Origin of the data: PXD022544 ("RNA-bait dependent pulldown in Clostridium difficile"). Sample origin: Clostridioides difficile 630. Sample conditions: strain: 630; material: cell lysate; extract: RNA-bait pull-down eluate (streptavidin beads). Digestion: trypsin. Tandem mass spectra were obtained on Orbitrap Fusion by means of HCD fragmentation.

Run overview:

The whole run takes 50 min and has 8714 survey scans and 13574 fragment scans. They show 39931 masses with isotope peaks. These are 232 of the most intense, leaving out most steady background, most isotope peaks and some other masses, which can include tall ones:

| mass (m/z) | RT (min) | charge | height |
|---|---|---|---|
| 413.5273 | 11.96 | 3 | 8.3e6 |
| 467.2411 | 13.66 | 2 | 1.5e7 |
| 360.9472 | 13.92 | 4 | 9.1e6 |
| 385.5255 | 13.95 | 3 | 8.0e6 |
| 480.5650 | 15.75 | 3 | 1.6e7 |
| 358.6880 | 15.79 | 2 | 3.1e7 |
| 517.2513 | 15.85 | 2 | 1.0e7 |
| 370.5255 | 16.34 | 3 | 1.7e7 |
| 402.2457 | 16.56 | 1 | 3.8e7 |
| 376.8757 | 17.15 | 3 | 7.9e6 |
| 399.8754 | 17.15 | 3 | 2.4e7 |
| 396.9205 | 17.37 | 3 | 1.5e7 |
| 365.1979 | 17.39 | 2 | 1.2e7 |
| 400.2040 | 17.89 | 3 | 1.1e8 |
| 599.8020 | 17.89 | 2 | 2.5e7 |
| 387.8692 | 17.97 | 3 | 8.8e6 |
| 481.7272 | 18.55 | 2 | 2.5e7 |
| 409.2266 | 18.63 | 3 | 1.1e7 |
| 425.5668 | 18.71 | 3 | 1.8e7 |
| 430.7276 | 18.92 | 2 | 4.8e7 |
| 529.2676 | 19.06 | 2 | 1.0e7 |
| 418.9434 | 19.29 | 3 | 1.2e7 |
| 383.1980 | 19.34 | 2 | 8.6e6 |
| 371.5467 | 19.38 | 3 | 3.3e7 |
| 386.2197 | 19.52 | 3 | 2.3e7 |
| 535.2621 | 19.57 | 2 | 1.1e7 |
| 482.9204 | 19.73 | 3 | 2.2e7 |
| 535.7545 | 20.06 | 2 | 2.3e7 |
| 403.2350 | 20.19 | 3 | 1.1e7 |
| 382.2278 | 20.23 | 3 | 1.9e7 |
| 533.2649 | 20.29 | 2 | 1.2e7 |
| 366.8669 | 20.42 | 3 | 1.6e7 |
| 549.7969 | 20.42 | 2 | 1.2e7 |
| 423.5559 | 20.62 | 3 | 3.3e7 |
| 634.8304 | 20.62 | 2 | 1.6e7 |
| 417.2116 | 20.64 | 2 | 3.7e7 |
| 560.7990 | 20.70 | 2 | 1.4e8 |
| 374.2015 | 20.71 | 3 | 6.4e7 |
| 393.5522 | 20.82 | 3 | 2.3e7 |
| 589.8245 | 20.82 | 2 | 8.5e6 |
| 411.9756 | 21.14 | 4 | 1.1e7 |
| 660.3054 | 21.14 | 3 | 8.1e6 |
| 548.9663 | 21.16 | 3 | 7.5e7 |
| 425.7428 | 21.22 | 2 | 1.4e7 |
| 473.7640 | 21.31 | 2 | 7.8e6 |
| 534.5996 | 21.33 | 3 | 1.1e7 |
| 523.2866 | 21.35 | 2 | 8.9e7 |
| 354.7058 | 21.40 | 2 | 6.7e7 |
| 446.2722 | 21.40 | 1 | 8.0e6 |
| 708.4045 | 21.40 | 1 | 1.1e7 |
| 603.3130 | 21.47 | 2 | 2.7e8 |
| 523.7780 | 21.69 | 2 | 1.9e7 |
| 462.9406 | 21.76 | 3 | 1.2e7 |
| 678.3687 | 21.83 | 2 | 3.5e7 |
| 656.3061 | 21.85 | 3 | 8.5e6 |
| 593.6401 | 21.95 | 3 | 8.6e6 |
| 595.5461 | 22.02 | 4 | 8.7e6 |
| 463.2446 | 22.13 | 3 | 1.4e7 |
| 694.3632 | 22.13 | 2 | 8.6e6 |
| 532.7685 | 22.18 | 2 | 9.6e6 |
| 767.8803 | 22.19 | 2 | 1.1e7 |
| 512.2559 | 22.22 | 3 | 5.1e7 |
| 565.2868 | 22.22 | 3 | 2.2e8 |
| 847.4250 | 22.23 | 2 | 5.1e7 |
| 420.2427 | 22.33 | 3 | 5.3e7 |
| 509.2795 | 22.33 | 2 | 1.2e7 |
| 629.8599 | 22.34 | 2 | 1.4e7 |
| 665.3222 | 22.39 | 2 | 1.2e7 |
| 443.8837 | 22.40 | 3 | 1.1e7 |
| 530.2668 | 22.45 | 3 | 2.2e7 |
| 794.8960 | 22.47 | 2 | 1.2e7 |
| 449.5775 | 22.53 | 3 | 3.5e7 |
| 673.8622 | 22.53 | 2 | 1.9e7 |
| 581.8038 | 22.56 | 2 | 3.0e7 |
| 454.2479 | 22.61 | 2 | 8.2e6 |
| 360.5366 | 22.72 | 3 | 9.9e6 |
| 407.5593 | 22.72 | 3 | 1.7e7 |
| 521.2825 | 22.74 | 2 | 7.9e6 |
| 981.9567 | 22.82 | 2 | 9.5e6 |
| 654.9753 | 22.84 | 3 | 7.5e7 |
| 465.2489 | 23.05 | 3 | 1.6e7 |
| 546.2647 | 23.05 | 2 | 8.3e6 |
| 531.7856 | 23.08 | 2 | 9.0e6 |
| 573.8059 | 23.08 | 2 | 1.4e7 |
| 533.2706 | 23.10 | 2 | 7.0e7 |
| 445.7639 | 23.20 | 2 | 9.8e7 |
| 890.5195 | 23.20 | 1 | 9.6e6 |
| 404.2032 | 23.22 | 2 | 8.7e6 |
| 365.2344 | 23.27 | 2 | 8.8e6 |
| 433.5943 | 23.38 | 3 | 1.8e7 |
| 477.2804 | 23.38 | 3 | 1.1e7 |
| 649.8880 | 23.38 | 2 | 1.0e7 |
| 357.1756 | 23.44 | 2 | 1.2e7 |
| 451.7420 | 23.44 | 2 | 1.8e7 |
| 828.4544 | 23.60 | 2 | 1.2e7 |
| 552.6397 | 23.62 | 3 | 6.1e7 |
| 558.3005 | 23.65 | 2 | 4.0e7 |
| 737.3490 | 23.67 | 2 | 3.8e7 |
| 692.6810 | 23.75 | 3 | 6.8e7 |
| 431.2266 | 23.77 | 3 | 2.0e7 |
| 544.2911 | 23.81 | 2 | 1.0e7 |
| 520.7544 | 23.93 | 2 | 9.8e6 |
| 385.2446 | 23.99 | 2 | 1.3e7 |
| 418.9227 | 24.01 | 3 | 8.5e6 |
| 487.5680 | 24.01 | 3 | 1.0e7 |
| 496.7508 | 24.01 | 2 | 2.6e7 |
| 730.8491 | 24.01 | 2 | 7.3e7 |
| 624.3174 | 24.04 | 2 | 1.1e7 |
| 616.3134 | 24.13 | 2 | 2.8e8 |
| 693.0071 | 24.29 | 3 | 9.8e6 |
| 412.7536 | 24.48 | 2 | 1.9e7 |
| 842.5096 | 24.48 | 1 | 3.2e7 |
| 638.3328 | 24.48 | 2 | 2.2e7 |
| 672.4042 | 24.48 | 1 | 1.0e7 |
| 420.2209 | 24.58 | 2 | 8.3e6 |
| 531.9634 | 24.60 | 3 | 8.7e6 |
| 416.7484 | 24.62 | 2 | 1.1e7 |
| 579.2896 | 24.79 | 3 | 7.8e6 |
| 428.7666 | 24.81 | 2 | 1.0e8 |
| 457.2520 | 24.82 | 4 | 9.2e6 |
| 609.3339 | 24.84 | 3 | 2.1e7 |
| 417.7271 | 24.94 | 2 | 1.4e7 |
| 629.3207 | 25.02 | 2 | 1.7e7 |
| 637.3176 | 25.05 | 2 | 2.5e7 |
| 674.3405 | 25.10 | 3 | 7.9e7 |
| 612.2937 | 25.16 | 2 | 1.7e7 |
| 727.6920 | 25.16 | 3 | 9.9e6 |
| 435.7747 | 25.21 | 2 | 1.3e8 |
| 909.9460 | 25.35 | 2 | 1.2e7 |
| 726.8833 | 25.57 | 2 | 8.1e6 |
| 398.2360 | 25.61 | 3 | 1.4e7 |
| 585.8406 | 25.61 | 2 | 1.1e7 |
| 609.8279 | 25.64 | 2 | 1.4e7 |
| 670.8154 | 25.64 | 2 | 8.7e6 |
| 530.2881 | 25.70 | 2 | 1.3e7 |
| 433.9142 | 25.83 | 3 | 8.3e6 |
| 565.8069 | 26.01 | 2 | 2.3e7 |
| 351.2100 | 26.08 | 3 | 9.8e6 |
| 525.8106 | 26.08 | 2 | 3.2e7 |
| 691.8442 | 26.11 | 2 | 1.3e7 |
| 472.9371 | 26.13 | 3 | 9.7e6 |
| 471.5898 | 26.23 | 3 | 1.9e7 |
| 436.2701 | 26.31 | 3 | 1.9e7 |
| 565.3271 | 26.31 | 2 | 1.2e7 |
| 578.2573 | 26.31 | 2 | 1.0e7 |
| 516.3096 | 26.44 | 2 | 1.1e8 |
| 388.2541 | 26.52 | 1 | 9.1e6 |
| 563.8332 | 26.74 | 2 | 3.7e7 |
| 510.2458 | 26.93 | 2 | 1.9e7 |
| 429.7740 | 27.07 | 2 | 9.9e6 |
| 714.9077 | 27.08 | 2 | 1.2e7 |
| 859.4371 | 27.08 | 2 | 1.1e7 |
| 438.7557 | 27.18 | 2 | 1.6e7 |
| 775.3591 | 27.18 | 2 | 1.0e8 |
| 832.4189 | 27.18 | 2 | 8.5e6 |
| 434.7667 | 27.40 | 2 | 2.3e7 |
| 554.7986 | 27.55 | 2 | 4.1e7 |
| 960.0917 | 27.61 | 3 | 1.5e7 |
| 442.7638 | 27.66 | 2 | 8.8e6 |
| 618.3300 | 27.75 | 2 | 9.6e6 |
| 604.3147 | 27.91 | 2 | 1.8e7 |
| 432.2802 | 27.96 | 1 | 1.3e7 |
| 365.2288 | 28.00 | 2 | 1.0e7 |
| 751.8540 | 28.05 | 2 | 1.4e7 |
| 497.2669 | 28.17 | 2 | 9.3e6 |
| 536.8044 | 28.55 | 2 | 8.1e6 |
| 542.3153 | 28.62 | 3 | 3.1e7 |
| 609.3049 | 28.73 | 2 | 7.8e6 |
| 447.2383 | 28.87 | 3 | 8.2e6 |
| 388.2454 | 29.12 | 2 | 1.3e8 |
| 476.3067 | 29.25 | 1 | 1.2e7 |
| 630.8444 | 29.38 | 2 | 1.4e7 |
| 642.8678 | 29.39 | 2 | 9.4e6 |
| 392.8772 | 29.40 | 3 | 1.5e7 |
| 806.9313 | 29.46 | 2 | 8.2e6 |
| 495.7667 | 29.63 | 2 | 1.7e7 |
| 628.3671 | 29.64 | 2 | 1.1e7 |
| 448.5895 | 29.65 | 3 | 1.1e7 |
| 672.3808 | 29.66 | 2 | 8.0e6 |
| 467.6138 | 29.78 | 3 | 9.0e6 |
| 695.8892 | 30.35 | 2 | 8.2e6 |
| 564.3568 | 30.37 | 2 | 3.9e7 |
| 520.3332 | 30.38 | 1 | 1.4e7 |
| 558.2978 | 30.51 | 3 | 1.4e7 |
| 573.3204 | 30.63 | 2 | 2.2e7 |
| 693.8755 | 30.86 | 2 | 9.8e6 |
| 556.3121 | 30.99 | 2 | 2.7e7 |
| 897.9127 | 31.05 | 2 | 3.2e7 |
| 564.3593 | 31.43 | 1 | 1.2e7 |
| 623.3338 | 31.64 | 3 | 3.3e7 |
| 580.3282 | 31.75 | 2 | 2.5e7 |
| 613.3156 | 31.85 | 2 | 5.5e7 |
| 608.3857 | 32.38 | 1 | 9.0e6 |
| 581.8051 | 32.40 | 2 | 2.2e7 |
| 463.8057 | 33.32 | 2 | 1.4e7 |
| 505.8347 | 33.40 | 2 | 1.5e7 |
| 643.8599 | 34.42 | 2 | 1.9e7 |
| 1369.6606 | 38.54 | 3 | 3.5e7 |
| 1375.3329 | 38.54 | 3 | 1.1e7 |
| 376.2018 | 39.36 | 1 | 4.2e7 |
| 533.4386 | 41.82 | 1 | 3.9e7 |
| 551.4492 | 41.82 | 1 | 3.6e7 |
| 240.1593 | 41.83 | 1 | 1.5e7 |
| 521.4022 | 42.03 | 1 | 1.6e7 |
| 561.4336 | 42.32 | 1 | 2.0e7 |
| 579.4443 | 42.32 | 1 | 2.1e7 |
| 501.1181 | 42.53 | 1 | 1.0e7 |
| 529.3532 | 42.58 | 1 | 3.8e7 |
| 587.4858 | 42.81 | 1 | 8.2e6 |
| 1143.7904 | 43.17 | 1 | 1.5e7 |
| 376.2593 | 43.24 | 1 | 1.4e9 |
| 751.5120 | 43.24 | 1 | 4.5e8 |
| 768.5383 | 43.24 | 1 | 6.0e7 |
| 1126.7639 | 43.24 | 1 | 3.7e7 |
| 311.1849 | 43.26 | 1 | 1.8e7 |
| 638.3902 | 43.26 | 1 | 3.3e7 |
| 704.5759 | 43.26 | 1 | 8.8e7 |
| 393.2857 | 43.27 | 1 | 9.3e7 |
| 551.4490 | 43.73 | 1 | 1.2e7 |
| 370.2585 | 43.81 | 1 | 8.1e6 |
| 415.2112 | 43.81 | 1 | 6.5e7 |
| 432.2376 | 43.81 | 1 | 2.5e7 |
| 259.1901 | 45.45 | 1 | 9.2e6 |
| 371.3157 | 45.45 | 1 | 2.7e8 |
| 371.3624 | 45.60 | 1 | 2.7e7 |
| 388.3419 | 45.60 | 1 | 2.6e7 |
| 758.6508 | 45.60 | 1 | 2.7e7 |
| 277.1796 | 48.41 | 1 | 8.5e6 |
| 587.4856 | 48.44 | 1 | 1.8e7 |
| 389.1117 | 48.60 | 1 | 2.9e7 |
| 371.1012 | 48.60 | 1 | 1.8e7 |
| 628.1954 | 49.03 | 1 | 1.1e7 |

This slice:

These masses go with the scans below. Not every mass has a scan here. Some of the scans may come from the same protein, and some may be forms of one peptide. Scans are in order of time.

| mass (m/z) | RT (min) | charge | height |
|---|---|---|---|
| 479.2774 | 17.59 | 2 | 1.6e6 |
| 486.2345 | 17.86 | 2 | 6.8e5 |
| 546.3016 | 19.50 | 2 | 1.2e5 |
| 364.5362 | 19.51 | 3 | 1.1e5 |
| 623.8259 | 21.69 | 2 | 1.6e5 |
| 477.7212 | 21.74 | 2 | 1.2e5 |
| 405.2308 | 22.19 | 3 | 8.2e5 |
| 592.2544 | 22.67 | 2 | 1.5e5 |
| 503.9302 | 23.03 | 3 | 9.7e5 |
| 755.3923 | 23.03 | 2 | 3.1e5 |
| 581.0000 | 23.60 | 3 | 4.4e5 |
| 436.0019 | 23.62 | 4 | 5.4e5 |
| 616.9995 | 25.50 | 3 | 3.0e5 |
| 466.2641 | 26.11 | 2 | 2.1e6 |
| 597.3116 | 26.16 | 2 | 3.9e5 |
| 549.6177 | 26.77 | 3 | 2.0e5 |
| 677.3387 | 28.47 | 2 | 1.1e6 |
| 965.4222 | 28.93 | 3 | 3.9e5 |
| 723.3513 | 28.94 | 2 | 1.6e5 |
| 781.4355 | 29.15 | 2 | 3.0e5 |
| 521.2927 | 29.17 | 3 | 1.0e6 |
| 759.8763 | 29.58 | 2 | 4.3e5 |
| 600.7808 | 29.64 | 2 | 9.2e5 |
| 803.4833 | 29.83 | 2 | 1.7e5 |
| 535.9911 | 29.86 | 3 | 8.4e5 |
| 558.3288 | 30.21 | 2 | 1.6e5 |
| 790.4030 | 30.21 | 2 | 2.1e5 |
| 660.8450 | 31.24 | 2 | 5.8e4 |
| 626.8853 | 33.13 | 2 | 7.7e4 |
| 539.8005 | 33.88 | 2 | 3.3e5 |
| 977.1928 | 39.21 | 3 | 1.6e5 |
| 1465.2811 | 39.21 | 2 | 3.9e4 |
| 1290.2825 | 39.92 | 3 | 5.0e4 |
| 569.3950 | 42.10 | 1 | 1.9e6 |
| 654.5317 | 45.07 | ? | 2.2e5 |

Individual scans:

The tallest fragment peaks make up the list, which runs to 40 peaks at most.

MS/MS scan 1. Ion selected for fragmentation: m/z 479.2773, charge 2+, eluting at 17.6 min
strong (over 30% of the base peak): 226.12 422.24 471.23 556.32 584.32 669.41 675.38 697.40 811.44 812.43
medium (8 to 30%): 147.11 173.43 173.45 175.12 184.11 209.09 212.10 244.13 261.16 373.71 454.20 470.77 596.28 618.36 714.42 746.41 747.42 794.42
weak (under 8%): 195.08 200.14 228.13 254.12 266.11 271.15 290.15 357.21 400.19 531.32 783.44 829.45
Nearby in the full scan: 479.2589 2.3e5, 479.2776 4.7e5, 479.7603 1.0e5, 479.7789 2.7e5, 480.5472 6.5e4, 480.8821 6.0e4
Proposed peptide: NREAILNK
Confidence in the match: 99%
Interpreted peaks:
y(1): 147.11
int. LN-CO: 200.14
int. LN: 228.13
y(2)-NH3: 244.13
b(2)-NH3: 254.12
y(2): 261.16
b(2): 271.15
y(3)-NH3: 357.21
b(3): 400.19
b(4)-NH3: 454.20
p-NH3(2+): 470.77
b(4): 471.23
a(5): 556.32
b(5): 584.32
a(6): 669.41
b(6): 697.40
a(7): 783.44
b(7)-NH3: 794.42
b(7): 811.44

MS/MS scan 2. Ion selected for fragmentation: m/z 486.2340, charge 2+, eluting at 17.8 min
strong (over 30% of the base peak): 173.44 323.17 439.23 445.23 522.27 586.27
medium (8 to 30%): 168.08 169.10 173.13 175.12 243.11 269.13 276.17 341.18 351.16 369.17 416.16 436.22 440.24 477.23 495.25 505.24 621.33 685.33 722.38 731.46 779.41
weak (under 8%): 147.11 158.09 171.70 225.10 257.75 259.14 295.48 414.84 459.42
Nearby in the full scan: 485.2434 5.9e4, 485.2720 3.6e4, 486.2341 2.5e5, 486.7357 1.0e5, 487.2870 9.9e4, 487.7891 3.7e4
Proposed peptide: QGTVM(ox)YTR
Confidence in the match: 99%
Interpreted peaks:
a(2): 158.09
b(2)-H2O: 168.08
y(1): 175.12
a(3): 259.14
b(3)-H2O: 269.13
y(2): 276.17
b(4)-NH3: 369.17
y(3): 439.23
p-H2O(2+): 477.23
y(4)-CH4SO: 522.27
y(4): 586.27
y(5)-CH4SO: 621.33
y(5): 685.33
y(6)-CH4SO: 722.38

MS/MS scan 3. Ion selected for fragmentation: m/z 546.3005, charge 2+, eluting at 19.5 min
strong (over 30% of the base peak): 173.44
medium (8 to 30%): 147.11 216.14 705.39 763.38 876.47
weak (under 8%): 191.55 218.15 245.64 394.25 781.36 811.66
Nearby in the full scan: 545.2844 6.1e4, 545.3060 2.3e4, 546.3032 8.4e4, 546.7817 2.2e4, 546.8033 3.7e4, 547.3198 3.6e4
Proposed peptide: SKLSTEDLAK
Confidence in the match: 90%
Interpreted peaks:
y(1): 147.11
b(2): 216.14
y(2): 218.15
y(7): 763.38
y(8): 876.47

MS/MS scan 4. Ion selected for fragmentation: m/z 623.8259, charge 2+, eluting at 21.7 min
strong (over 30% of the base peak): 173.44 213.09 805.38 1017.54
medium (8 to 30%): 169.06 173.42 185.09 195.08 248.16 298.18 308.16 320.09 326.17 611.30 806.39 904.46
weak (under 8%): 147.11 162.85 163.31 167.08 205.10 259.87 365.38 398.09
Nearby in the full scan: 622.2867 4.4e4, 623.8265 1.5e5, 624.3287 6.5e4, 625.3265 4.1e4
Proposed peptide: no peptide assigned

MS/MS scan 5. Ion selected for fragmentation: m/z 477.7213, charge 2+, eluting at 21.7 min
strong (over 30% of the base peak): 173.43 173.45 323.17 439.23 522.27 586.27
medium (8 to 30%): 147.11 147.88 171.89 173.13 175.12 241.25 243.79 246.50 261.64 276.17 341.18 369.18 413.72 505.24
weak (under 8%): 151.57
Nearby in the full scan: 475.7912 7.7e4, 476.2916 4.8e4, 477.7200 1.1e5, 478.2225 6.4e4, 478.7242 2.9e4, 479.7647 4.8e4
Relative to scan 2, the neutral mass is about 17.03 Da lighter. Shared peaks include scan 2's y(1), y(2), y(3) and y(4).
Proposed peptide: (pyro)-QGTVM(ox)YTR
Confidence in the match: 99%
Interpreted peaks:
y(1): 175.12
y(2): 276.17
a(4): 341.18
b(4): 369.18
y(3): 439.23
y(4)-CH4SO: 522.27
y(4): 586.27

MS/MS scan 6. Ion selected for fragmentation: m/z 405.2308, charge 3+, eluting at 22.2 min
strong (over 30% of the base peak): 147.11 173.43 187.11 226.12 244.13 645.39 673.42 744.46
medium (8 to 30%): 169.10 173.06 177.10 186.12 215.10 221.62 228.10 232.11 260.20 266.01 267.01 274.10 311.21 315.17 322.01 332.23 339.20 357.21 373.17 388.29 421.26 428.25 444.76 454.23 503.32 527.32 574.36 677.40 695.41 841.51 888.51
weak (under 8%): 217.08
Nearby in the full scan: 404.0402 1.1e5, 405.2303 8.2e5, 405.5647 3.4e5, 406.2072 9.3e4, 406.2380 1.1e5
Proposed peptide: VGDTPAGIDKLK
Confidence in the match: 99%
Interpreted peaks:
y(1): 147.11
int. PAG: 226.12
a(3): 244.13
y(2): 260.20
int. GDT: 274.10
int. PAGI: 339.20
int. IDK: 357.21
b(4): 373.17
y(3): 388.29
y(8)(2+): 421.26
int. PAGID: 454.23
y(4): 503.32
y(6): 673.42
y(7): 744.46
y(8): 841.51

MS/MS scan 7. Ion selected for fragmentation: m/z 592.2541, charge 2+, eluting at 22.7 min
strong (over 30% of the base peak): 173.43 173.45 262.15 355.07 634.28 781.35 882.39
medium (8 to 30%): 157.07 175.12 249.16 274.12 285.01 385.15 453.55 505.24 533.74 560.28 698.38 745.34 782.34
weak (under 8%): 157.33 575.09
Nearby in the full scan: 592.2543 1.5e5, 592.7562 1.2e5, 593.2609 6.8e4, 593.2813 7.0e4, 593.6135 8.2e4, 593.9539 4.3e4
Proposed peptide: unknown

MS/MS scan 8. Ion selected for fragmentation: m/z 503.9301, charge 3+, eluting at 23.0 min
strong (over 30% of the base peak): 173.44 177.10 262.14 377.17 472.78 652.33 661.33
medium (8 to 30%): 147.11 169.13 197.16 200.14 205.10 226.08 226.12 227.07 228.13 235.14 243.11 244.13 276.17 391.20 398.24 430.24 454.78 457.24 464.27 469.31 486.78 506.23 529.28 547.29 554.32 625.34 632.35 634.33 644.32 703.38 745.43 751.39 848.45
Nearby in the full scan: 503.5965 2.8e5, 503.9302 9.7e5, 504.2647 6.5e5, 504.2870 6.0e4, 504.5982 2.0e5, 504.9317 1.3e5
Proposed peptide: GFDKVNPVFKDDK isolated at M+1
Confidence in the match: 99%
Interpreted peaks:
y(1): 147.11
a(2): 177.10
b(2): 205.10
y(2)-H2O: 244.13
y(2): 262.14
int. FK: 276.17
y(3): 377.17
int. FKDD: 506.23
b(5)-H2O: 529.28
b(5): 547.29
y(5): 652.33
b(6): 661.33
y(6): 751.39
y(7): 848.45

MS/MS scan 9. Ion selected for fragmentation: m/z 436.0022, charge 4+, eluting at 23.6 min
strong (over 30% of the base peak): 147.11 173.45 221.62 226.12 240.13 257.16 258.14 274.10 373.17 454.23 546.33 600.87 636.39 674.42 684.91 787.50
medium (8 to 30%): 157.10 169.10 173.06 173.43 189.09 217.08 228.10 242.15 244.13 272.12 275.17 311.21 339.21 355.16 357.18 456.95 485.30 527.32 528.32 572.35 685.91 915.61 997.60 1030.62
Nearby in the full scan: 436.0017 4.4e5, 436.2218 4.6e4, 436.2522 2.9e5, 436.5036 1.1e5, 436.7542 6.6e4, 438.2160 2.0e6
Relative to scan 6, this peptide measures about 527.31 Da heavier. Shared peaks include scan 6's b(4) and y(1). Moved by the same mass, divided by the ion's charge: that scan's y(2) to 787.50 (y(7) here), y(4) to 1030.62 (y(9) here), y(8)(2+) to 684.91 (y(13)(2+) here).
Proposed peptide: VGDTPAGIDKLKGTIQK
Confidence in the match: 99%
Interpreted peaks:
y(1): 147.11
b(2): 157.10
int. PA: 169.10
int. GD: 173.06
int. DT-CO: 189.09
int. DT: 217.08
int. PAG: 226.12
int. IQ: 242.15
a(3): 244.13
y(2)-H2O: 257.16
y(2)-NH3: 258.14
b(3): 272.12
int. GDT: 274.10
y(2): 275.17
int. PAGI: 339.21
b(4)-H2O: 355.16
int. AGID: 357.18
b(4): 373.17
int. PAGID: 454.23
y(13)(3+): 456.95
y(5)-H2O: 528.32
y(5): 546.33
y(10)(2+): 572.35
y(11)(2+): 600.87
y(12)(2+): 636.39
y(6): 674.42
y(13)(2+): 684.91
y(7): 787.50
y(9): 1030.62

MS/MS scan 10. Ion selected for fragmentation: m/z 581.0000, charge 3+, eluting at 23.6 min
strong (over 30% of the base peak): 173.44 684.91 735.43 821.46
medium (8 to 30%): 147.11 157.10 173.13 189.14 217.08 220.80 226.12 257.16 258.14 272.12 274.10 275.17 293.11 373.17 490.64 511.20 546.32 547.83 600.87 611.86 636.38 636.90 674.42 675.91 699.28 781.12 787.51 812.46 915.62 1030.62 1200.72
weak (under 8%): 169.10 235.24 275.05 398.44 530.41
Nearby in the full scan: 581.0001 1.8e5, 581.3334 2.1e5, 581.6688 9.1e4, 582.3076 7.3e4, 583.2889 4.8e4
The same neutral mass as scan 9, in a different charge state and at about the same time. Recurring here: scan 9's y(2), y(5), y(6), y(7), y(9), y(11)(2+), y(12)(2+) and y(13)(2+).
Proposed peptide: VGDTPAGIDKLKGTIQK
Confidence in the match: 99%
Interpreted peaks:
y(1): 147.11
b(2): 157.10
int. PA: 169.10
int. DT: 217.08
int. PAG: 226.12
y(2)-H2O: 257.16
y(2)-NH3: 258.14
b(3): 272.12
int. GDT: 274.10
y(2): 275.17
b(4): 373.17
y(5): 546.32
y(11)(2+): 600.87
y(12)(2+): 636.38
y(6): 674.42
y(13)-H2O(2+): 675.91
y(13)(2+): 684.91
y(14)(2+): 735.43
y(7): 787.51
y(16)-H2O(2+): 812.46
y(16)(2+): 821.46
y(9): 1030.62
y(11): 1200.72

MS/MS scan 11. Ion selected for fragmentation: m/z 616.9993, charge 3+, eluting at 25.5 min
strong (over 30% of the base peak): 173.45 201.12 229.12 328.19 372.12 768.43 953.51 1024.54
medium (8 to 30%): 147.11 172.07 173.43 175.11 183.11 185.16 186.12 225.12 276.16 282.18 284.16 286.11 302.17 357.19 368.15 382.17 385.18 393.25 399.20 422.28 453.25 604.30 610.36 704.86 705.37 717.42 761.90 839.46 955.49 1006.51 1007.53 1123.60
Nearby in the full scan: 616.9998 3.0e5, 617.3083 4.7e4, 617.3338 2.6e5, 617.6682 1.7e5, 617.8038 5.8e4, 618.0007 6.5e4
Proposed peptide: LDVIGNNVANAGTTSFKK
Confidence in the match: 99%
Interpreted peaks:
y(1): 147.11
int. GN: 172.07
a(2): 201.12
b(2): 229.12
int. GNN: 286.11
b(3): 328.19
int. GNNV: 385.18
int. IGNN: 399.20
y(3): 422.28
y(5): 610.36
y(14)(2+): 704.86
y(7): 768.43
y(8): 839.46
y(9): 953.51
y(10): 1024.54
y(11): 1123.60

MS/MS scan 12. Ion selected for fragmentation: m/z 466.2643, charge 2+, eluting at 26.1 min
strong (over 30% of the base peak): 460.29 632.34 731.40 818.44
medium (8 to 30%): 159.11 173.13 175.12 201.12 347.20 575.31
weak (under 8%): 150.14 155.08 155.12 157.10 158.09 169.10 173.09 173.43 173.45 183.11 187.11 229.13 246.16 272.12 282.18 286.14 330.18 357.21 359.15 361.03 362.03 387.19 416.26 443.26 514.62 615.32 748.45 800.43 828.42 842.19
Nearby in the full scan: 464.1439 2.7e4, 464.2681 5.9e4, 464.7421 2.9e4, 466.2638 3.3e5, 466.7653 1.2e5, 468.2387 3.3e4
Proposed peptide: LSVGDITAR
Confidence in the match: 99%
Interpreted peaks:
int. TA-H2O: 155.08
int. VG: 157.10
y(1)-NH3: 158.09
int. SV-CO: 159.11
int. SV-H2O: 169.10
int. TA: 173.09
a(2): 173.13
y(1): 175.12
b(2)-H2O: 183.11
int. SV: 187.11
b(2): 201.12
y(2)-NH3: 229.13
y(2): 246.16
int. VGD: 272.12
b(3)-H2O: 282.18
int. GDI: 286.14
y(3)-NH3: 330.18
y(3): 347.20
b(4): 357.21
int. SVGD: 359.15
int. GDIT: 387.19
y(4)-NH3: 443.26
y(4): 460.29
y(5): 575.31
y(6)-NH3: 615.32
y(6): 632.34
y(7): 731.40
y(8)-H2O: 800.43
y(8): 818.44

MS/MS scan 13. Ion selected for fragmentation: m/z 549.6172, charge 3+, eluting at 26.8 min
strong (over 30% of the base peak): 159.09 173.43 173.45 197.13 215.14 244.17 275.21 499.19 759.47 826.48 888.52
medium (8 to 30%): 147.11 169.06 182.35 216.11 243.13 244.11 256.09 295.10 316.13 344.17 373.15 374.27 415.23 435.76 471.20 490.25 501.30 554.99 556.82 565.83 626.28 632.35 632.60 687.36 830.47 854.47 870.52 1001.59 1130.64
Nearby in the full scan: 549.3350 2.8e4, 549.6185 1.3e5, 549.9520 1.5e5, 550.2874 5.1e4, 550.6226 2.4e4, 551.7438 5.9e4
Proposed peptide: EGSGWEIESNALVKK
Confidence in the match: 99%
Interpreted peaks:
y(1): 147.11
immonium W: 159.09
b(2)-H2O: 169.06
int. EI-CO: 215.14
int. GW-CO: 216.11
int. EI: 243.13
int. GW: 244.11
b(3)-H2O: 256.09
y(2): 275.21
int. WE: 316.13
int. GWE: 373.15
y(3): 374.27
y(8)-H2O(2+): 435.76
b(5)-H2O: 499.19
y(9)(2+): 501.30
y(10)-H2O(2+): 556.82
y(10)(2+): 565.83
y(7): 759.47
y(8)-H2O: 870.52
y(8): 888.52
y(9): 1001.59
y(10): 1130.64

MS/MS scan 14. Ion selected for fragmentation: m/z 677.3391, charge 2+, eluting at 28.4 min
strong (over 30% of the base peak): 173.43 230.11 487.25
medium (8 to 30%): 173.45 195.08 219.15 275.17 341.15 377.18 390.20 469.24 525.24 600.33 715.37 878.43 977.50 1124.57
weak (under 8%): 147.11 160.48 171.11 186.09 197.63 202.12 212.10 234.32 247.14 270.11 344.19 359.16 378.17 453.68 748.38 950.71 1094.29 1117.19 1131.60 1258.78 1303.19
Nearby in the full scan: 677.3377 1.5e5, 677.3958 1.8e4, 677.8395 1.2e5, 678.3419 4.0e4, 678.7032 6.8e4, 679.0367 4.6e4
Proposed peptide: TQFVYDIPDGAK
Confidence in the match: 99%
Interpreted peaks:
y(1): 147.11
a(2): 202.12
b(2)-H2O: 212.10
int. FV-CO: 219.15
b(2): 230.11
int. FV: 247.14
int. PDG: 270.11
y(3): 275.17
int. PDGA: 341.15
b(3): 377.18
y(4): 390.20
y(5)-H2O: 469.24
y(5): 487.25
int. FVYD: 525.24
y(6): 600.33
y(7): 715.37
y(8): 878.43
y(9): 977.50
y(10): 1124.57

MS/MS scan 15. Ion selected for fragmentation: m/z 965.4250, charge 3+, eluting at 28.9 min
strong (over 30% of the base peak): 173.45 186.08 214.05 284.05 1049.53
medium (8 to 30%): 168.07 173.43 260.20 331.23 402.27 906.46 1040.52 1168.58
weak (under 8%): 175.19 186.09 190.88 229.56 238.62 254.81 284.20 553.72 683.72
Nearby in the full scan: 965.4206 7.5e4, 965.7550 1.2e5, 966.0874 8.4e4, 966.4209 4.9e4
Proposed peptide: no confident match

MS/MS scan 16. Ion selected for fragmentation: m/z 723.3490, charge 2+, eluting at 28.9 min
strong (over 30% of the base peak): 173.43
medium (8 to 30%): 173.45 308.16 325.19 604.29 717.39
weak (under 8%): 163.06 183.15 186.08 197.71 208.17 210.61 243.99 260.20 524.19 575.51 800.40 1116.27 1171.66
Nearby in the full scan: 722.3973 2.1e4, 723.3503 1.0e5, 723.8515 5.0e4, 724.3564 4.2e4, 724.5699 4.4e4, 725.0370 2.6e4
Proposed peptide: NPLEQM(ox)IDNDLK
Confidence in the match: 90%
Interpreted peaks:
y(2): 260.20
b(3)-NH3: 308.16
b(3): 325.19
y(5): 604.29
y(6): 717.39

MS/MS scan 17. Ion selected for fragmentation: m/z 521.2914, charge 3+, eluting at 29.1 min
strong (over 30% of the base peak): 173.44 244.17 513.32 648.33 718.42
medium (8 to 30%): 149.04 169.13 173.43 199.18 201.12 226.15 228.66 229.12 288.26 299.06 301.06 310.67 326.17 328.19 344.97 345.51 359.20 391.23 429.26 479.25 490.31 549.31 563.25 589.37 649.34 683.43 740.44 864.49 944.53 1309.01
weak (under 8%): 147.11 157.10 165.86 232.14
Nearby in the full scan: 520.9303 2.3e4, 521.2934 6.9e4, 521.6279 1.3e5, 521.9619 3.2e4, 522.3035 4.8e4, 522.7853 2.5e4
Proposed peptide: LKGEGYPVEVVFPK
Confidence in the match: 99%
Interpreted peaks:
y(1): 147.11
y(2): 244.17
int. PVE: 326.17
int. VEV: 328.19
y(3): 391.23
y(4): 490.31
y(5): 589.37
b(6): 648.33
y(6): 718.42

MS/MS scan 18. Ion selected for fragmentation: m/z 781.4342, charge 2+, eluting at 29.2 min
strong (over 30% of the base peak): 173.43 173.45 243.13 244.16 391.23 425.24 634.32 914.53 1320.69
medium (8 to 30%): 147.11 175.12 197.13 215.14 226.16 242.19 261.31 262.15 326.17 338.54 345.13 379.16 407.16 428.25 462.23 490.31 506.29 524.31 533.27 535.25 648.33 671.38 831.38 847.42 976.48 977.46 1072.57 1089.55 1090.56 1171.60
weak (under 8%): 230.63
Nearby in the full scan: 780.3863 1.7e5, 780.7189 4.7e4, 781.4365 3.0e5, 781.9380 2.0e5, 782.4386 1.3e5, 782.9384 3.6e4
Same neutral mass as scan 17, in a different charge state and at about the same time. Recurring here: scan 17's b(6), y(1), y(2), y(3) and y(4).
Proposed peptide: LKGEGYPVEVVFPK
Confidence in the match: 99%
Interpreted peaks:
y(1): 147.11
y(2)-H2O: 226.16
b(2): 242.19
y(2): 244.16
int. PVE: 326.17
y(3): 391.23
int. GEGY: 407.16
int. PVEV: 425.24
b(4): 428.25
y(4): 490.31
int. PVEVV: 524.31
b(6): 648.33
int. PVEVVF: 671.38
y(8): 914.53
b(10): 1072.57
y(12): 1320.69

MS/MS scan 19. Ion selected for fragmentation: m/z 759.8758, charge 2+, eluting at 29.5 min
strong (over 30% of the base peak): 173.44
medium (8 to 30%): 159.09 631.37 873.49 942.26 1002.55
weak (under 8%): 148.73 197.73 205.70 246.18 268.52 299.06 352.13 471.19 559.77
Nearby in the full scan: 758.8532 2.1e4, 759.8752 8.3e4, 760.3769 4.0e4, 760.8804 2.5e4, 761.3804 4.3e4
Compared with scan 13, this peptide measures about 128.09 Da lighter. Moved by the same mass: that scan's y(3) to 246.18 (y(2) here), y(7) to 631.37 (y(6) here), y(9) to 873.49 (y(8) here), y(10) to 1002.55 (y(9) here).
Proposed peptide: EGSGWEIESNALVK
Confidence in the match: 90%
Interpreted peaks:
immonium W: 159.09
y(2): 246.18
y(6): 631.37
y(8): 873.49
y(9): 1002.55

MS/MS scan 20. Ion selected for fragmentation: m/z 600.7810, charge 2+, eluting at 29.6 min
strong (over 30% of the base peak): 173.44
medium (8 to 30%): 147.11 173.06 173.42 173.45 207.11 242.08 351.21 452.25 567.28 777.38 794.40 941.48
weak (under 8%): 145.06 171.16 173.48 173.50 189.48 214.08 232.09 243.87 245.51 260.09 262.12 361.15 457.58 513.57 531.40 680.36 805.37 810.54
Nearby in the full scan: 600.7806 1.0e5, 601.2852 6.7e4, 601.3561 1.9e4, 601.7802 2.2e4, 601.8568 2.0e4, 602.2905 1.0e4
Proposed peptide: DGSFNLDTGFK
Confidence in the match: 99%
Interpreted peaks:
a(2): 145.06
y(1): 147.11
b(2): 173.06
a(3): 232.09
b(3)-H2O: 242.08
b(3): 260.09
int. FN: 262.12
y(3): 351.21
y(4): 452.25
y(5): 567.28
y(6): 680.36
y(7)-NH3: 777.38
y(7): 794.40
y(8): 941.48

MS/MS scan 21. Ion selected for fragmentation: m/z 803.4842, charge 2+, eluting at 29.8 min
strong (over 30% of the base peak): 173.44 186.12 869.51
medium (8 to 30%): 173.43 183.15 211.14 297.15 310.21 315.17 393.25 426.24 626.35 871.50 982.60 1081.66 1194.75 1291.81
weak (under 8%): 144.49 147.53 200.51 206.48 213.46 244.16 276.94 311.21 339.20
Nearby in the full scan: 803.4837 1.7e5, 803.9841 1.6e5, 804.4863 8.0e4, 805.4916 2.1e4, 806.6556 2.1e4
Proposed peptide: GKEPIVIPLQSISPK
Confidence in the match: 99%
Interpreted peaks:
int. PI-CO: 183.15
b(2): 186.12
int. PI: 211.14
y(2): 244.16
b(3)-H2O: 297.15
int. PIV: 310.21
b(3): 315.17
int. PLQ: 339.20
int. PLQS: 426.24
int. PLQSIS: 626.35
y(8): 869.51
y(9): 982.60
y(10): 1081.66
y(11): 1194.75
y(12): 1291.81

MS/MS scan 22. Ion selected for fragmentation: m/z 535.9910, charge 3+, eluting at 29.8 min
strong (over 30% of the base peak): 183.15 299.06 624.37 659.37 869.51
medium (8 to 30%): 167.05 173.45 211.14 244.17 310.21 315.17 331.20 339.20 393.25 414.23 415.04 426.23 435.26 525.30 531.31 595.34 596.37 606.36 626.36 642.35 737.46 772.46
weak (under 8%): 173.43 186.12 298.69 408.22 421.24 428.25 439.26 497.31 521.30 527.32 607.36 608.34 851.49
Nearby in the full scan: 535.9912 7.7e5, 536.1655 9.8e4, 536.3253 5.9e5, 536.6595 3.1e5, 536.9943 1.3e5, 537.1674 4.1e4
Same neutral mass as scan 21, in a different charge state and at about the same time. Recurring here: that scan's b(2), b(3), y(2) and y(8).
Proposed peptide: GKEPIVIPLQSISPK
Confidence in the match: 99%
Interpreted peaks:
int. PI-CO: 183.15
b(2): 186.12
int. PI: 211.14
y(2): 244.17
int. PIV: 310.21
b(3): 315.17
y(3): 331.20
int. PLQ: 339.20
int. PLQS: 426.23
y(8)(2+): 435.26
int. EPIV: 439.26
b(5): 525.30
y(5): 531.31
b(6)-H2O: 606.36
b(6): 624.37
y(6)-NH3: 642.35
y(6): 659.37
b(7): 737.46
y(7): 772.46
y(8)-H2O: 851.49
y(8): 869.51

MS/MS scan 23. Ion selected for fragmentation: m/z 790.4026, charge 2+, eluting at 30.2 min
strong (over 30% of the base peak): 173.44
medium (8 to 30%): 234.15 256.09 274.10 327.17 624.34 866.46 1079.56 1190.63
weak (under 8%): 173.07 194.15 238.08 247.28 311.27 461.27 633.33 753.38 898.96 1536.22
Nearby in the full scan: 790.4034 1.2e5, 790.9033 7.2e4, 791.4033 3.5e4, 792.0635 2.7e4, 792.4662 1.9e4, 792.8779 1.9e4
Proposed peptide: DGTVQNVLEYNISK
Confidence in the match: 99%
Interpreted peaks:
y(2): 234.15
b(3)-H2O: 256.09
b(3): 274.10
y(4): 461.27
y(5): 624.34
y(6): 753.38
y(7): 866.46
y(9): 1079.56
y(10)-NH3: 1190.63

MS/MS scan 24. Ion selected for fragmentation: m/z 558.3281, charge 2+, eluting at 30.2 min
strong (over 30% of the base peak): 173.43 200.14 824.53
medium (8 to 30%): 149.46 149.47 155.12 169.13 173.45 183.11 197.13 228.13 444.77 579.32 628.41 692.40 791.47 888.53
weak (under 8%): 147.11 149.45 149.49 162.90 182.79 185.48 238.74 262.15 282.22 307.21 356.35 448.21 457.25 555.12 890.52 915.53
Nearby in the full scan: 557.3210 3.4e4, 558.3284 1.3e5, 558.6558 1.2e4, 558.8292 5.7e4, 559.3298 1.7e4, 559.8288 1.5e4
Proposed peptide: NIPVIM(ox)LTAK
Confidence in the match: 99%
Interpreted peaks:
y(1): 147.11
int. PV-CO: 169.13
int. PV: 197.13
a(2): 200.14
b(2): 228.13
y(8)(2+): 444.77
int. PVIM(ox): 457.25
y(5): 579.32
y(6)-CH4SO: 628.41
y(6): 692.40
y(7): 791.47
y(8)-CH4SO: 824.53
y(8): 888.53

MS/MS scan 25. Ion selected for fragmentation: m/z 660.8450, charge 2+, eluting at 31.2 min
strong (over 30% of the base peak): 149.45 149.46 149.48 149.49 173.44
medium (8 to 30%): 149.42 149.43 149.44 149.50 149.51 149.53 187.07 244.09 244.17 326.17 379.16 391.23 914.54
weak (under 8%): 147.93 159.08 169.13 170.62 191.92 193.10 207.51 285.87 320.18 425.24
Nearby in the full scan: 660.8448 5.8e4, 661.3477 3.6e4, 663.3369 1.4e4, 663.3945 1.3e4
Compared with scan 18, this peptide measures about 241.18 Da lighter. Recurring here: that scan's y(2), y(3) and y(8). Shifted by that mass: that scan's b(4) to 187.07 (b(2) here).
Proposed peptide: GEGYPVEVVFPK
Confidence in the match: 90%
Interpreted peaks:
a(2): 159.08
b(2): 187.07
b(3): 244.09
y(2): 244.17
y(3): 391.23
y(8): 914.54

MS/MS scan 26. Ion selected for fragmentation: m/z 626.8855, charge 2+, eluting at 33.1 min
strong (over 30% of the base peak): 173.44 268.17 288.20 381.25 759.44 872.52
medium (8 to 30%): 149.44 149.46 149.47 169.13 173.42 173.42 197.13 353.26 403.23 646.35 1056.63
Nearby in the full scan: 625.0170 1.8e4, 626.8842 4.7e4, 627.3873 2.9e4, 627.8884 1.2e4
Proposed peptide: no reliable match

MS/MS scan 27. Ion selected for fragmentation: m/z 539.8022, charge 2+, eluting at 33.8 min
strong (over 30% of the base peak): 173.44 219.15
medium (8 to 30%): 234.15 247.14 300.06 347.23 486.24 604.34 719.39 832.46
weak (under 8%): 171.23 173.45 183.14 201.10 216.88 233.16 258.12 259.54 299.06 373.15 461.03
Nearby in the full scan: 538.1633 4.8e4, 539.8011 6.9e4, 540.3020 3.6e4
Proposed peptide: VFLDWAISK
Confidence in the match: 99%
Interpreted peaks:
a(2): 219.15
y(2): 234.15
b(2): 247.14
y(3): 347.23
int. DWA: 373.15
int. LDWA: 486.24
y(5): 604.34
y(6): 719.39
y(7): 832.46

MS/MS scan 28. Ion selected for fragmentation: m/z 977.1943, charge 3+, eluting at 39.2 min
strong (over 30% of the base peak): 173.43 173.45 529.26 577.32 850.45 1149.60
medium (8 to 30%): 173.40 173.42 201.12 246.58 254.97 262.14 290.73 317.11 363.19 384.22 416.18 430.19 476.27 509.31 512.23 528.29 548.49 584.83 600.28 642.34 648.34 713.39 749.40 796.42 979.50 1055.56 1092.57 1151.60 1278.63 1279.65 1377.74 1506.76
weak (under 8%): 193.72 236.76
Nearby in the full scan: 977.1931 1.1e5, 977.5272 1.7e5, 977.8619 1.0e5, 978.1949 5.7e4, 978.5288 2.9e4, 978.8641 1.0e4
Proposed peptide: ISNDVIATIAGLAALEVEGIETTATLTDK
Confidence in the match: 99%
Interpreted peaks:
b(2): 201.12
y(2): 262.14
int. SND: 317.11
y(3): 363.19
int. SNDV: 416.18
b(4): 430.19
y(4): 476.27
b(5)-NH3: 512.23
b(5): 529.26
y(5): 577.32
b(6): 642.34
y(6): 648.34
b(7): 713.39
y(7): 749.40
b(8)-H2O: 796.42
y(8): 850.45
y(9): 979.50
b(11): 1055.56
y(10): 1092.57
y(11): 1149.60
y(12): 1278.63
y(12) isotope: 1279.65
y(13): 1377.74
y(14): 1506.76

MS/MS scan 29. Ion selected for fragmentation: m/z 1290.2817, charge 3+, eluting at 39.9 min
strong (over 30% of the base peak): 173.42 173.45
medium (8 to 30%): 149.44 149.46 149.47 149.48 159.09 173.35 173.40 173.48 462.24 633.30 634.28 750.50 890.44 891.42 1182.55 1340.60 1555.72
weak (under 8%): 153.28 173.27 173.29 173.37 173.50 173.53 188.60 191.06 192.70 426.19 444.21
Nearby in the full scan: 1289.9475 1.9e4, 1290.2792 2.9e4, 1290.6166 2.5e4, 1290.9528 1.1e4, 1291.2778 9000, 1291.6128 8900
Proposed peptide: unidentified

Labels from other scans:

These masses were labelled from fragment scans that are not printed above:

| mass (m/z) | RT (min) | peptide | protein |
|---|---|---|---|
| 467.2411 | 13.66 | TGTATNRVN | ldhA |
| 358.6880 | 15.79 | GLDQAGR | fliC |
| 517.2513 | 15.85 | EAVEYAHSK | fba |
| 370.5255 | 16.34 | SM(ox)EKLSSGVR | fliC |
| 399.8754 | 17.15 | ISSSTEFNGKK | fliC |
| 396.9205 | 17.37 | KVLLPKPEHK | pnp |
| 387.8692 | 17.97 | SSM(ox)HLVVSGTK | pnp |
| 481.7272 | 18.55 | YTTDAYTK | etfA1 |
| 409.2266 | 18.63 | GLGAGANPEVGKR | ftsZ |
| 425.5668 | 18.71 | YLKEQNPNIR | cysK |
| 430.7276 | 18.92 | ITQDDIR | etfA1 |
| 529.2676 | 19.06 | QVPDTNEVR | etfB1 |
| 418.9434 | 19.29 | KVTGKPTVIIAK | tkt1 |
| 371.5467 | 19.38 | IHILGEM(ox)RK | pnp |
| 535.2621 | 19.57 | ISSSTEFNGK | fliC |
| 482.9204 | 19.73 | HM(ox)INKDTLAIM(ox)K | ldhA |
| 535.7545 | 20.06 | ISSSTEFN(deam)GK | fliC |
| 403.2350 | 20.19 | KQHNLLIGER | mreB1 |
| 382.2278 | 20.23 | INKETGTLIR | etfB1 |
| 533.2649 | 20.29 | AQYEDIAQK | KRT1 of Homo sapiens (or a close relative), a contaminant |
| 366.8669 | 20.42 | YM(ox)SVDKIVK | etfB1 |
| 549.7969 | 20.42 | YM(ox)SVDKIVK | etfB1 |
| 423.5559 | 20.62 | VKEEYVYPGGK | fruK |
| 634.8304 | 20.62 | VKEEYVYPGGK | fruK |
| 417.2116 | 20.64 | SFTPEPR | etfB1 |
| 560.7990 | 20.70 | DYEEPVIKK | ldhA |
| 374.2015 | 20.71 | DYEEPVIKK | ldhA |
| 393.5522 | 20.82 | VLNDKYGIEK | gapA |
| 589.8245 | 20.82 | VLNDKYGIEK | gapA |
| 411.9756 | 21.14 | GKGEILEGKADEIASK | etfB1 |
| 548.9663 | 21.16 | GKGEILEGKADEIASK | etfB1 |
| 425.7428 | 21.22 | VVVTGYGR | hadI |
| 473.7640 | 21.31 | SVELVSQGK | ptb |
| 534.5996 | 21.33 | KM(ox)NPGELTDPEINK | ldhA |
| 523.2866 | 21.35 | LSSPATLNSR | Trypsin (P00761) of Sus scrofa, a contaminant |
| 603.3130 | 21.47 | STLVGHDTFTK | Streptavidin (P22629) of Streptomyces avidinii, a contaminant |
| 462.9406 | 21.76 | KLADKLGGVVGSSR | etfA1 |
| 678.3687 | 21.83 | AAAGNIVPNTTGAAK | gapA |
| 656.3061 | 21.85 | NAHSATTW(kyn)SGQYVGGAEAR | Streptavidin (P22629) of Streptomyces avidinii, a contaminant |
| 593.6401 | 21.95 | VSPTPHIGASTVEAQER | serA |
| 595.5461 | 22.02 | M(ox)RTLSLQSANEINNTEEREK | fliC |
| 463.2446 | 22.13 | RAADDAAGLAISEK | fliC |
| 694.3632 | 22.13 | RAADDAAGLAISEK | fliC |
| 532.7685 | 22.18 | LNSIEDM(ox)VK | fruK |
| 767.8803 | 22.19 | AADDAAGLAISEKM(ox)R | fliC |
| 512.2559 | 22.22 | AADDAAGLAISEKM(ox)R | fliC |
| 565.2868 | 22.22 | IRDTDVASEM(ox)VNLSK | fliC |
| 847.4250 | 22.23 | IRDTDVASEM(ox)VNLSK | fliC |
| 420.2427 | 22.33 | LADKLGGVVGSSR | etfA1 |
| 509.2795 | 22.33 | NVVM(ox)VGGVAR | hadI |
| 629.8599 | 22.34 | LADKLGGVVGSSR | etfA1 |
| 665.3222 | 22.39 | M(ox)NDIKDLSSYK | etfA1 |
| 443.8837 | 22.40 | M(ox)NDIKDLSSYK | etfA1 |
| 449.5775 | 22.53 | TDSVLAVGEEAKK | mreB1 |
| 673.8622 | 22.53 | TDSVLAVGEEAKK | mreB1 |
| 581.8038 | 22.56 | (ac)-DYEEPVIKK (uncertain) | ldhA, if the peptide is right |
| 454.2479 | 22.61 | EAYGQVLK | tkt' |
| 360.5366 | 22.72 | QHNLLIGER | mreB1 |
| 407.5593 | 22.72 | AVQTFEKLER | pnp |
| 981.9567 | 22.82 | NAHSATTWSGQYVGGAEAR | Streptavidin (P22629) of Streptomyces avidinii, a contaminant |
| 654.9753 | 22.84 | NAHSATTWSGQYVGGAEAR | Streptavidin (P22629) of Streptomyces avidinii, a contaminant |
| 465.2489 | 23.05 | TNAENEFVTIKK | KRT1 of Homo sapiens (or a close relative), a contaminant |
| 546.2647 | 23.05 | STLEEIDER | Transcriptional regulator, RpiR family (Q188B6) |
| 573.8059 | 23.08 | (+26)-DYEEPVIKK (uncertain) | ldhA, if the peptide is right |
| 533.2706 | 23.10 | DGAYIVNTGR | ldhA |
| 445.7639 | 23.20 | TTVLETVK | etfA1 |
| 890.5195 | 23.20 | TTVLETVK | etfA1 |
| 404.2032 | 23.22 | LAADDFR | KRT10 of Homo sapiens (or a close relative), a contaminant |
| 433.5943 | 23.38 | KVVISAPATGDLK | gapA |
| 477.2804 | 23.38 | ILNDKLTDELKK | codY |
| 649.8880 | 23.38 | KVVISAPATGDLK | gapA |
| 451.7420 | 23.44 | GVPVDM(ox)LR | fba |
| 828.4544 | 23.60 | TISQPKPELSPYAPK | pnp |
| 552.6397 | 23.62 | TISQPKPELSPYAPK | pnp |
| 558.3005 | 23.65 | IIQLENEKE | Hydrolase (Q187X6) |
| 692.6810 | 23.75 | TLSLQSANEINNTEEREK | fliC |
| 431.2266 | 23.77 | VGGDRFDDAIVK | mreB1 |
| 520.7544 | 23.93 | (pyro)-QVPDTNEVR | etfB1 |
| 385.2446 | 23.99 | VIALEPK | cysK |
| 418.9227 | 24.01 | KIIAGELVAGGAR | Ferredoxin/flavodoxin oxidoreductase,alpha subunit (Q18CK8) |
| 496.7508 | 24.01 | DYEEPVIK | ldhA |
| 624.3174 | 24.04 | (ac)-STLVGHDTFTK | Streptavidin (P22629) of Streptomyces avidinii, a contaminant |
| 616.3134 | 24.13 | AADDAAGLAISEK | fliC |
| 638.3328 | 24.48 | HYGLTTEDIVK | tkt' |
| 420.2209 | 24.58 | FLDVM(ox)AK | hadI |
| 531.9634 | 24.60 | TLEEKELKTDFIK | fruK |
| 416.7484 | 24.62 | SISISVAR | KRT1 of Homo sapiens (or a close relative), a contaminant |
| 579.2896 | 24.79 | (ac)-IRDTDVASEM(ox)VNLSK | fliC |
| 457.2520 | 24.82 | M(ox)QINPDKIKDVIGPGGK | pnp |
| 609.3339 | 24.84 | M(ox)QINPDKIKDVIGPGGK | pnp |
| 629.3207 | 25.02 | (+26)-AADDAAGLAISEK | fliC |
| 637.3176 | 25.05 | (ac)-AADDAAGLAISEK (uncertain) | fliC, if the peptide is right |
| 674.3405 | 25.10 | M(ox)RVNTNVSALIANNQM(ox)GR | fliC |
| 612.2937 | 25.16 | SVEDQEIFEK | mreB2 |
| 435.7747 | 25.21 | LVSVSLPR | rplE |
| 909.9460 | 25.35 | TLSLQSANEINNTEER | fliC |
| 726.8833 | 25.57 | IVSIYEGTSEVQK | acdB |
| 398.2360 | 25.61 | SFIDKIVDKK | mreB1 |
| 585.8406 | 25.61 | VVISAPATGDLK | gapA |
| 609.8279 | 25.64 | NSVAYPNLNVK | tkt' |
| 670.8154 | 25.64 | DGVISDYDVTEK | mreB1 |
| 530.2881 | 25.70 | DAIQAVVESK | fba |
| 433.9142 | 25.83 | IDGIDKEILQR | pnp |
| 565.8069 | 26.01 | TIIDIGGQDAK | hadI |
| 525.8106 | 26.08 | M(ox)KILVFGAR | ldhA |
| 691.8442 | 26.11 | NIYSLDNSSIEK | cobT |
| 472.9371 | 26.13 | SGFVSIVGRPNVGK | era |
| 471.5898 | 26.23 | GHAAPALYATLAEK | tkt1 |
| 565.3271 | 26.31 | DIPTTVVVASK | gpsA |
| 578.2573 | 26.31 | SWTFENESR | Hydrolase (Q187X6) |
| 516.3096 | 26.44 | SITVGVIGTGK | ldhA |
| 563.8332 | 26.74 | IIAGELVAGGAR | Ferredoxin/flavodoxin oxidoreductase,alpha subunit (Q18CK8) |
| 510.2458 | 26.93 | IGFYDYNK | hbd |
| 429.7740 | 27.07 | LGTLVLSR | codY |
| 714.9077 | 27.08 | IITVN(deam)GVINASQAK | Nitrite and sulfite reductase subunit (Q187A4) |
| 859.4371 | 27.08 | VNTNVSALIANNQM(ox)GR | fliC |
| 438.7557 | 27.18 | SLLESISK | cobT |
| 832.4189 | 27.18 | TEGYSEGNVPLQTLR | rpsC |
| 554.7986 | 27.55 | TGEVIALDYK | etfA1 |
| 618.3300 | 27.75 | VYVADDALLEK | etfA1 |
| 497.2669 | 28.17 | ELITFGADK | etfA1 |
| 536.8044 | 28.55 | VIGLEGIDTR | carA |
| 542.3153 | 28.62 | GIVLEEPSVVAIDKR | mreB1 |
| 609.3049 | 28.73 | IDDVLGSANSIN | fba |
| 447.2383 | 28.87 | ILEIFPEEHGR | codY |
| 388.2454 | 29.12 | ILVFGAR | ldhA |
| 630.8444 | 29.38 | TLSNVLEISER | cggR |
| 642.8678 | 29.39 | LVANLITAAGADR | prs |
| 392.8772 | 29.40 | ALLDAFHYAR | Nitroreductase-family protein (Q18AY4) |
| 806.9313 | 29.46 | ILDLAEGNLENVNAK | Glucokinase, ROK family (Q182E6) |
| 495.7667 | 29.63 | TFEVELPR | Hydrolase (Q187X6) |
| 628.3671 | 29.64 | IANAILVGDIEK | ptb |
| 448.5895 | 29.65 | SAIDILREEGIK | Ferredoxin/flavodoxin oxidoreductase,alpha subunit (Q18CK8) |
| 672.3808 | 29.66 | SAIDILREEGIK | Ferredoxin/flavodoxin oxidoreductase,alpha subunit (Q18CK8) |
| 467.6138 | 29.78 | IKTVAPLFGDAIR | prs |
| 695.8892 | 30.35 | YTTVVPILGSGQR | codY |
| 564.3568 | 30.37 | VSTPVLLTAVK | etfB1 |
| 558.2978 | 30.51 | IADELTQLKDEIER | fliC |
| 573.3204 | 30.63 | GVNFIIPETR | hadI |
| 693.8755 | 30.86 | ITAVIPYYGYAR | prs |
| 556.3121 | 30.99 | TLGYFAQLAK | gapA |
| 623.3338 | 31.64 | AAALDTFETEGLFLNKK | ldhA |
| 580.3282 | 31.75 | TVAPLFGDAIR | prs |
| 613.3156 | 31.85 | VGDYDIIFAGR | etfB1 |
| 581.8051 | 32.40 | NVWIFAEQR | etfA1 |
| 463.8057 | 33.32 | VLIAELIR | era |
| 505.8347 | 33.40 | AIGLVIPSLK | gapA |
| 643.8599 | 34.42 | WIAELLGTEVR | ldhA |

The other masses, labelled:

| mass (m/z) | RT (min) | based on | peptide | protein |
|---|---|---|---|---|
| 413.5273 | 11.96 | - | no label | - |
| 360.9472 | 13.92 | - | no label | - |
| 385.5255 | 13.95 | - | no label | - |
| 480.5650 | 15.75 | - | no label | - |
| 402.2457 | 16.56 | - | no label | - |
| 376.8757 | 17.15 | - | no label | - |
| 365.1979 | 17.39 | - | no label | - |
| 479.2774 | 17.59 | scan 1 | NREAILNK | ABC-type transport system, iron-family extracellular solute-binding protein (Q181C3) |
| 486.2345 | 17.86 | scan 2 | QGTVM(ox)YTR | flgE |
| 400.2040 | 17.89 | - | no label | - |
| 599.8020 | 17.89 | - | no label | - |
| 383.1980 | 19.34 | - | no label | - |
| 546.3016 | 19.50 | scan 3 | SKLSTEDLAK | Phosphatase (Q182P9) |
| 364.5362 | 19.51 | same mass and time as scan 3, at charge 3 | SKLSTEDLAK | Phosphatase (Q182P9) |
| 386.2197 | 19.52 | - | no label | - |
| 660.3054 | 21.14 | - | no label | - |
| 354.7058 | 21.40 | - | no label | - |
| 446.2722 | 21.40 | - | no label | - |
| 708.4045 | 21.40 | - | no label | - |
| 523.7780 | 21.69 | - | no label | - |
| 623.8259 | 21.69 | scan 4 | no label | - |
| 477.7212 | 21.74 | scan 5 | (pyro)-QGTVM(ox)YTR | flgE |
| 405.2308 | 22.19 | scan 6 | VGDTPAGIDKLK | flgE |
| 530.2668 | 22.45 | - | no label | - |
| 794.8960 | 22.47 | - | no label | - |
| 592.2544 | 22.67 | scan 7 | no label | - |
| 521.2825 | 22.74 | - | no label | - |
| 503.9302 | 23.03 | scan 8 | GFDKVNPVFKDDK isolated at M+1 | ABC-type transport system, iron-family extracellular solute-binding protein (Q181C3) |
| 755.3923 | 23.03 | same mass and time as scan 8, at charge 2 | GFDKVNPVFKDDK isolated at M+1 | ABC-type transport system, iron-family extracellular solute-binding protein (Q181C3) |
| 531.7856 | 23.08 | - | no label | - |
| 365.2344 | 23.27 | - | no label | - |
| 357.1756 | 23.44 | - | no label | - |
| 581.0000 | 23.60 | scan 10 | VGDTPAGIDKLKGTIQK | flgE |
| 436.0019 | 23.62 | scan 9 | VGDTPAGIDKLKGTIQK | flgE |
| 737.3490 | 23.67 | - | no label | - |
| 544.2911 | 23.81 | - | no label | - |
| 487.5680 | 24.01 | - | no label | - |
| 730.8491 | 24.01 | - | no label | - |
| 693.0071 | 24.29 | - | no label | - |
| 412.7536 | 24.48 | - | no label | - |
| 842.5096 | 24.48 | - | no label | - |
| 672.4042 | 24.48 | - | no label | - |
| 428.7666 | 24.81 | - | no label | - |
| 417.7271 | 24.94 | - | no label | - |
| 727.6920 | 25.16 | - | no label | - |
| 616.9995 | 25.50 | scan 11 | LDVIGNNVANAGTTSFKK | flgE |
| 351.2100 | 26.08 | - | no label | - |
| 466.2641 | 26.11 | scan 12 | LSVGDITAR | ABC-type transport system, iron-family extracellular solute-binding protein (Q181C3) |
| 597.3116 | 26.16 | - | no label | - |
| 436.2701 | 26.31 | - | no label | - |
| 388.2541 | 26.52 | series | likely an ethoxylated polymer, in a series with steps of C2H4O | - |
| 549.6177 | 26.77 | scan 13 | EGSGWEIESNALVKK | ABC-type transport system, iron-family extracellular solute-binding protein (Q181C3) |
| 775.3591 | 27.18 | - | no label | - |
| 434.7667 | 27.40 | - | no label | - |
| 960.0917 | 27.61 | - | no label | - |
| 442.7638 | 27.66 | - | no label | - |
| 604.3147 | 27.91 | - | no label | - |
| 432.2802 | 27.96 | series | likely an ethoxylated polymer, in a series with steps of C2H4O | - |
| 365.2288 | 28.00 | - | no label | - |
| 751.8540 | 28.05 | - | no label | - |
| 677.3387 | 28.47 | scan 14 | TQFVYDIPDGAK | flgE |
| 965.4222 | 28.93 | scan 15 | no label | - |
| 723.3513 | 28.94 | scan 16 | NPLEQM(ox)IDNDLK | ABC-type transport system, iron-family extracellular solute-binding protein (Q181C3) |
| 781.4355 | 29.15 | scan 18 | LKGEGYPVEVVFPK | ABC-type transport system, iron-family extracellular solute-binding protein (Q181C3) |
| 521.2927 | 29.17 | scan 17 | LKGEGYPVEVVFPK | ABC-type transport system, iron-family extracellular solute-binding protein (Q181C3) |
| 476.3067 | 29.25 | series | likely an ethoxylated polymer, in a series with steps of C2H4O | - |
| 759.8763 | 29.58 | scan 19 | EGSGWEIESNALVK | ABC-type transport system, iron-family extracellular solute-binding protein (Q181C3) |
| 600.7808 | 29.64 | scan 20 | DGSFNLDTGFK | flgE |
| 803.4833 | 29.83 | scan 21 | GKEPIVIPLQSISPK | flgE |
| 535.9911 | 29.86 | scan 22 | GKEPIVIPLQSISPK | flgE |
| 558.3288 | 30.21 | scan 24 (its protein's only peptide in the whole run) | NIPVIM(ox)LTAK | Stage 0 sporulation protein A homolog (Q18D60) (rests on one peptide) |
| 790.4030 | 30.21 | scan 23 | DGTVQNVLEYNISK | flgE |
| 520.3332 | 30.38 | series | likely an ethoxylated polymer, in a series with steps of C2H4O | - |
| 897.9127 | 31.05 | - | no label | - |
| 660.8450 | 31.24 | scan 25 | GEGYPVEVVFPK | ABC-type transport system, iron-family extracellular solute-binding protein (Q181C3) |
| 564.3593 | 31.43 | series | likely an ethoxylated polymer, in a series with steps of C2H4O | - |
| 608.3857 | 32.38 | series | likely an ethoxylated polymer, in a series with steps of C2H4O | - |
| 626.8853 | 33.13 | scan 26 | no label | - |
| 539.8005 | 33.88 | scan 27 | VFLDWAISK | ABC-type transport system, iron-family extracellular solute-binding protein (Q181C3) |
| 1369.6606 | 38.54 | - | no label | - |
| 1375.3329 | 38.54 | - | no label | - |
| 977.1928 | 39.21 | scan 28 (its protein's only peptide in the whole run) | ISNDVIATIAGLAALEVEGIETTATLTDK | Asp23/Gls24 family envelope stress response protein (Q18B62) (rests on one peptide) |
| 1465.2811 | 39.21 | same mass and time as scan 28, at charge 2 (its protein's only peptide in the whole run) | ISNDVIATIAGLAALEVEGIETTATLTDK | Asp23/Gls24 family envelope stress response protein (Q18B62) (rests on one peptide) |
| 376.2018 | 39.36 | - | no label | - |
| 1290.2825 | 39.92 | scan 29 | no label | - |
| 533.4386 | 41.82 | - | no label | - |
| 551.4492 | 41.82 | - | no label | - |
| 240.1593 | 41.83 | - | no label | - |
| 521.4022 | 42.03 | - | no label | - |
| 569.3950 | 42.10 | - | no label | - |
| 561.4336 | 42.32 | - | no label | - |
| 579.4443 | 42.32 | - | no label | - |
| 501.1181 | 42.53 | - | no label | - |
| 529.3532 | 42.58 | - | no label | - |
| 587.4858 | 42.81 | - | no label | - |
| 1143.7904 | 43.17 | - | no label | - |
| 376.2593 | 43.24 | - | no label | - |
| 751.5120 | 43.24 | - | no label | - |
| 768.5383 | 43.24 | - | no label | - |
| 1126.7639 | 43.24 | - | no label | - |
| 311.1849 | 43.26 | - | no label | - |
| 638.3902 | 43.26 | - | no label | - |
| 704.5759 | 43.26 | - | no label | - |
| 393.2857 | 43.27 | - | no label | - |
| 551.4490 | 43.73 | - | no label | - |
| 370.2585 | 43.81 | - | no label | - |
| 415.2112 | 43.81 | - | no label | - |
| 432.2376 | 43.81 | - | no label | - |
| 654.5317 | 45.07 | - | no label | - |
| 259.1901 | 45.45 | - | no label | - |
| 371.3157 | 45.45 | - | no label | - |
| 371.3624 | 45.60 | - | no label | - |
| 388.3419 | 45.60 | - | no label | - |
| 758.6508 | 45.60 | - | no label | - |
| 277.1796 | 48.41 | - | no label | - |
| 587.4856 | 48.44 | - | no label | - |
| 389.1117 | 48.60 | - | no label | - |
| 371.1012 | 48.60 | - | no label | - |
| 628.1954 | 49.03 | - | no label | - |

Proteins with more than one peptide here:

- Scans 1, 8, 12, 13, 16, 17, 18, 19, 25 and 27: 9 peptides of ABC-type transport system, iron-family extracellular solute-binding protein (CD630_35250, Q181C3). These scans cover residues 74-82, 119-131, 246-274, 283-291, 319-330 and 335-342 of its 355 residues.
- Scans 2, 5, 6, 9, 10, 11, 14, 20, 21, 22 and 23: 8 peptides of Flagellar hook protein FlgE (flgE, Q18CZ4). These scans cover residues 19-36, 107-125, 171-199 and 213-241 of its 327 residues.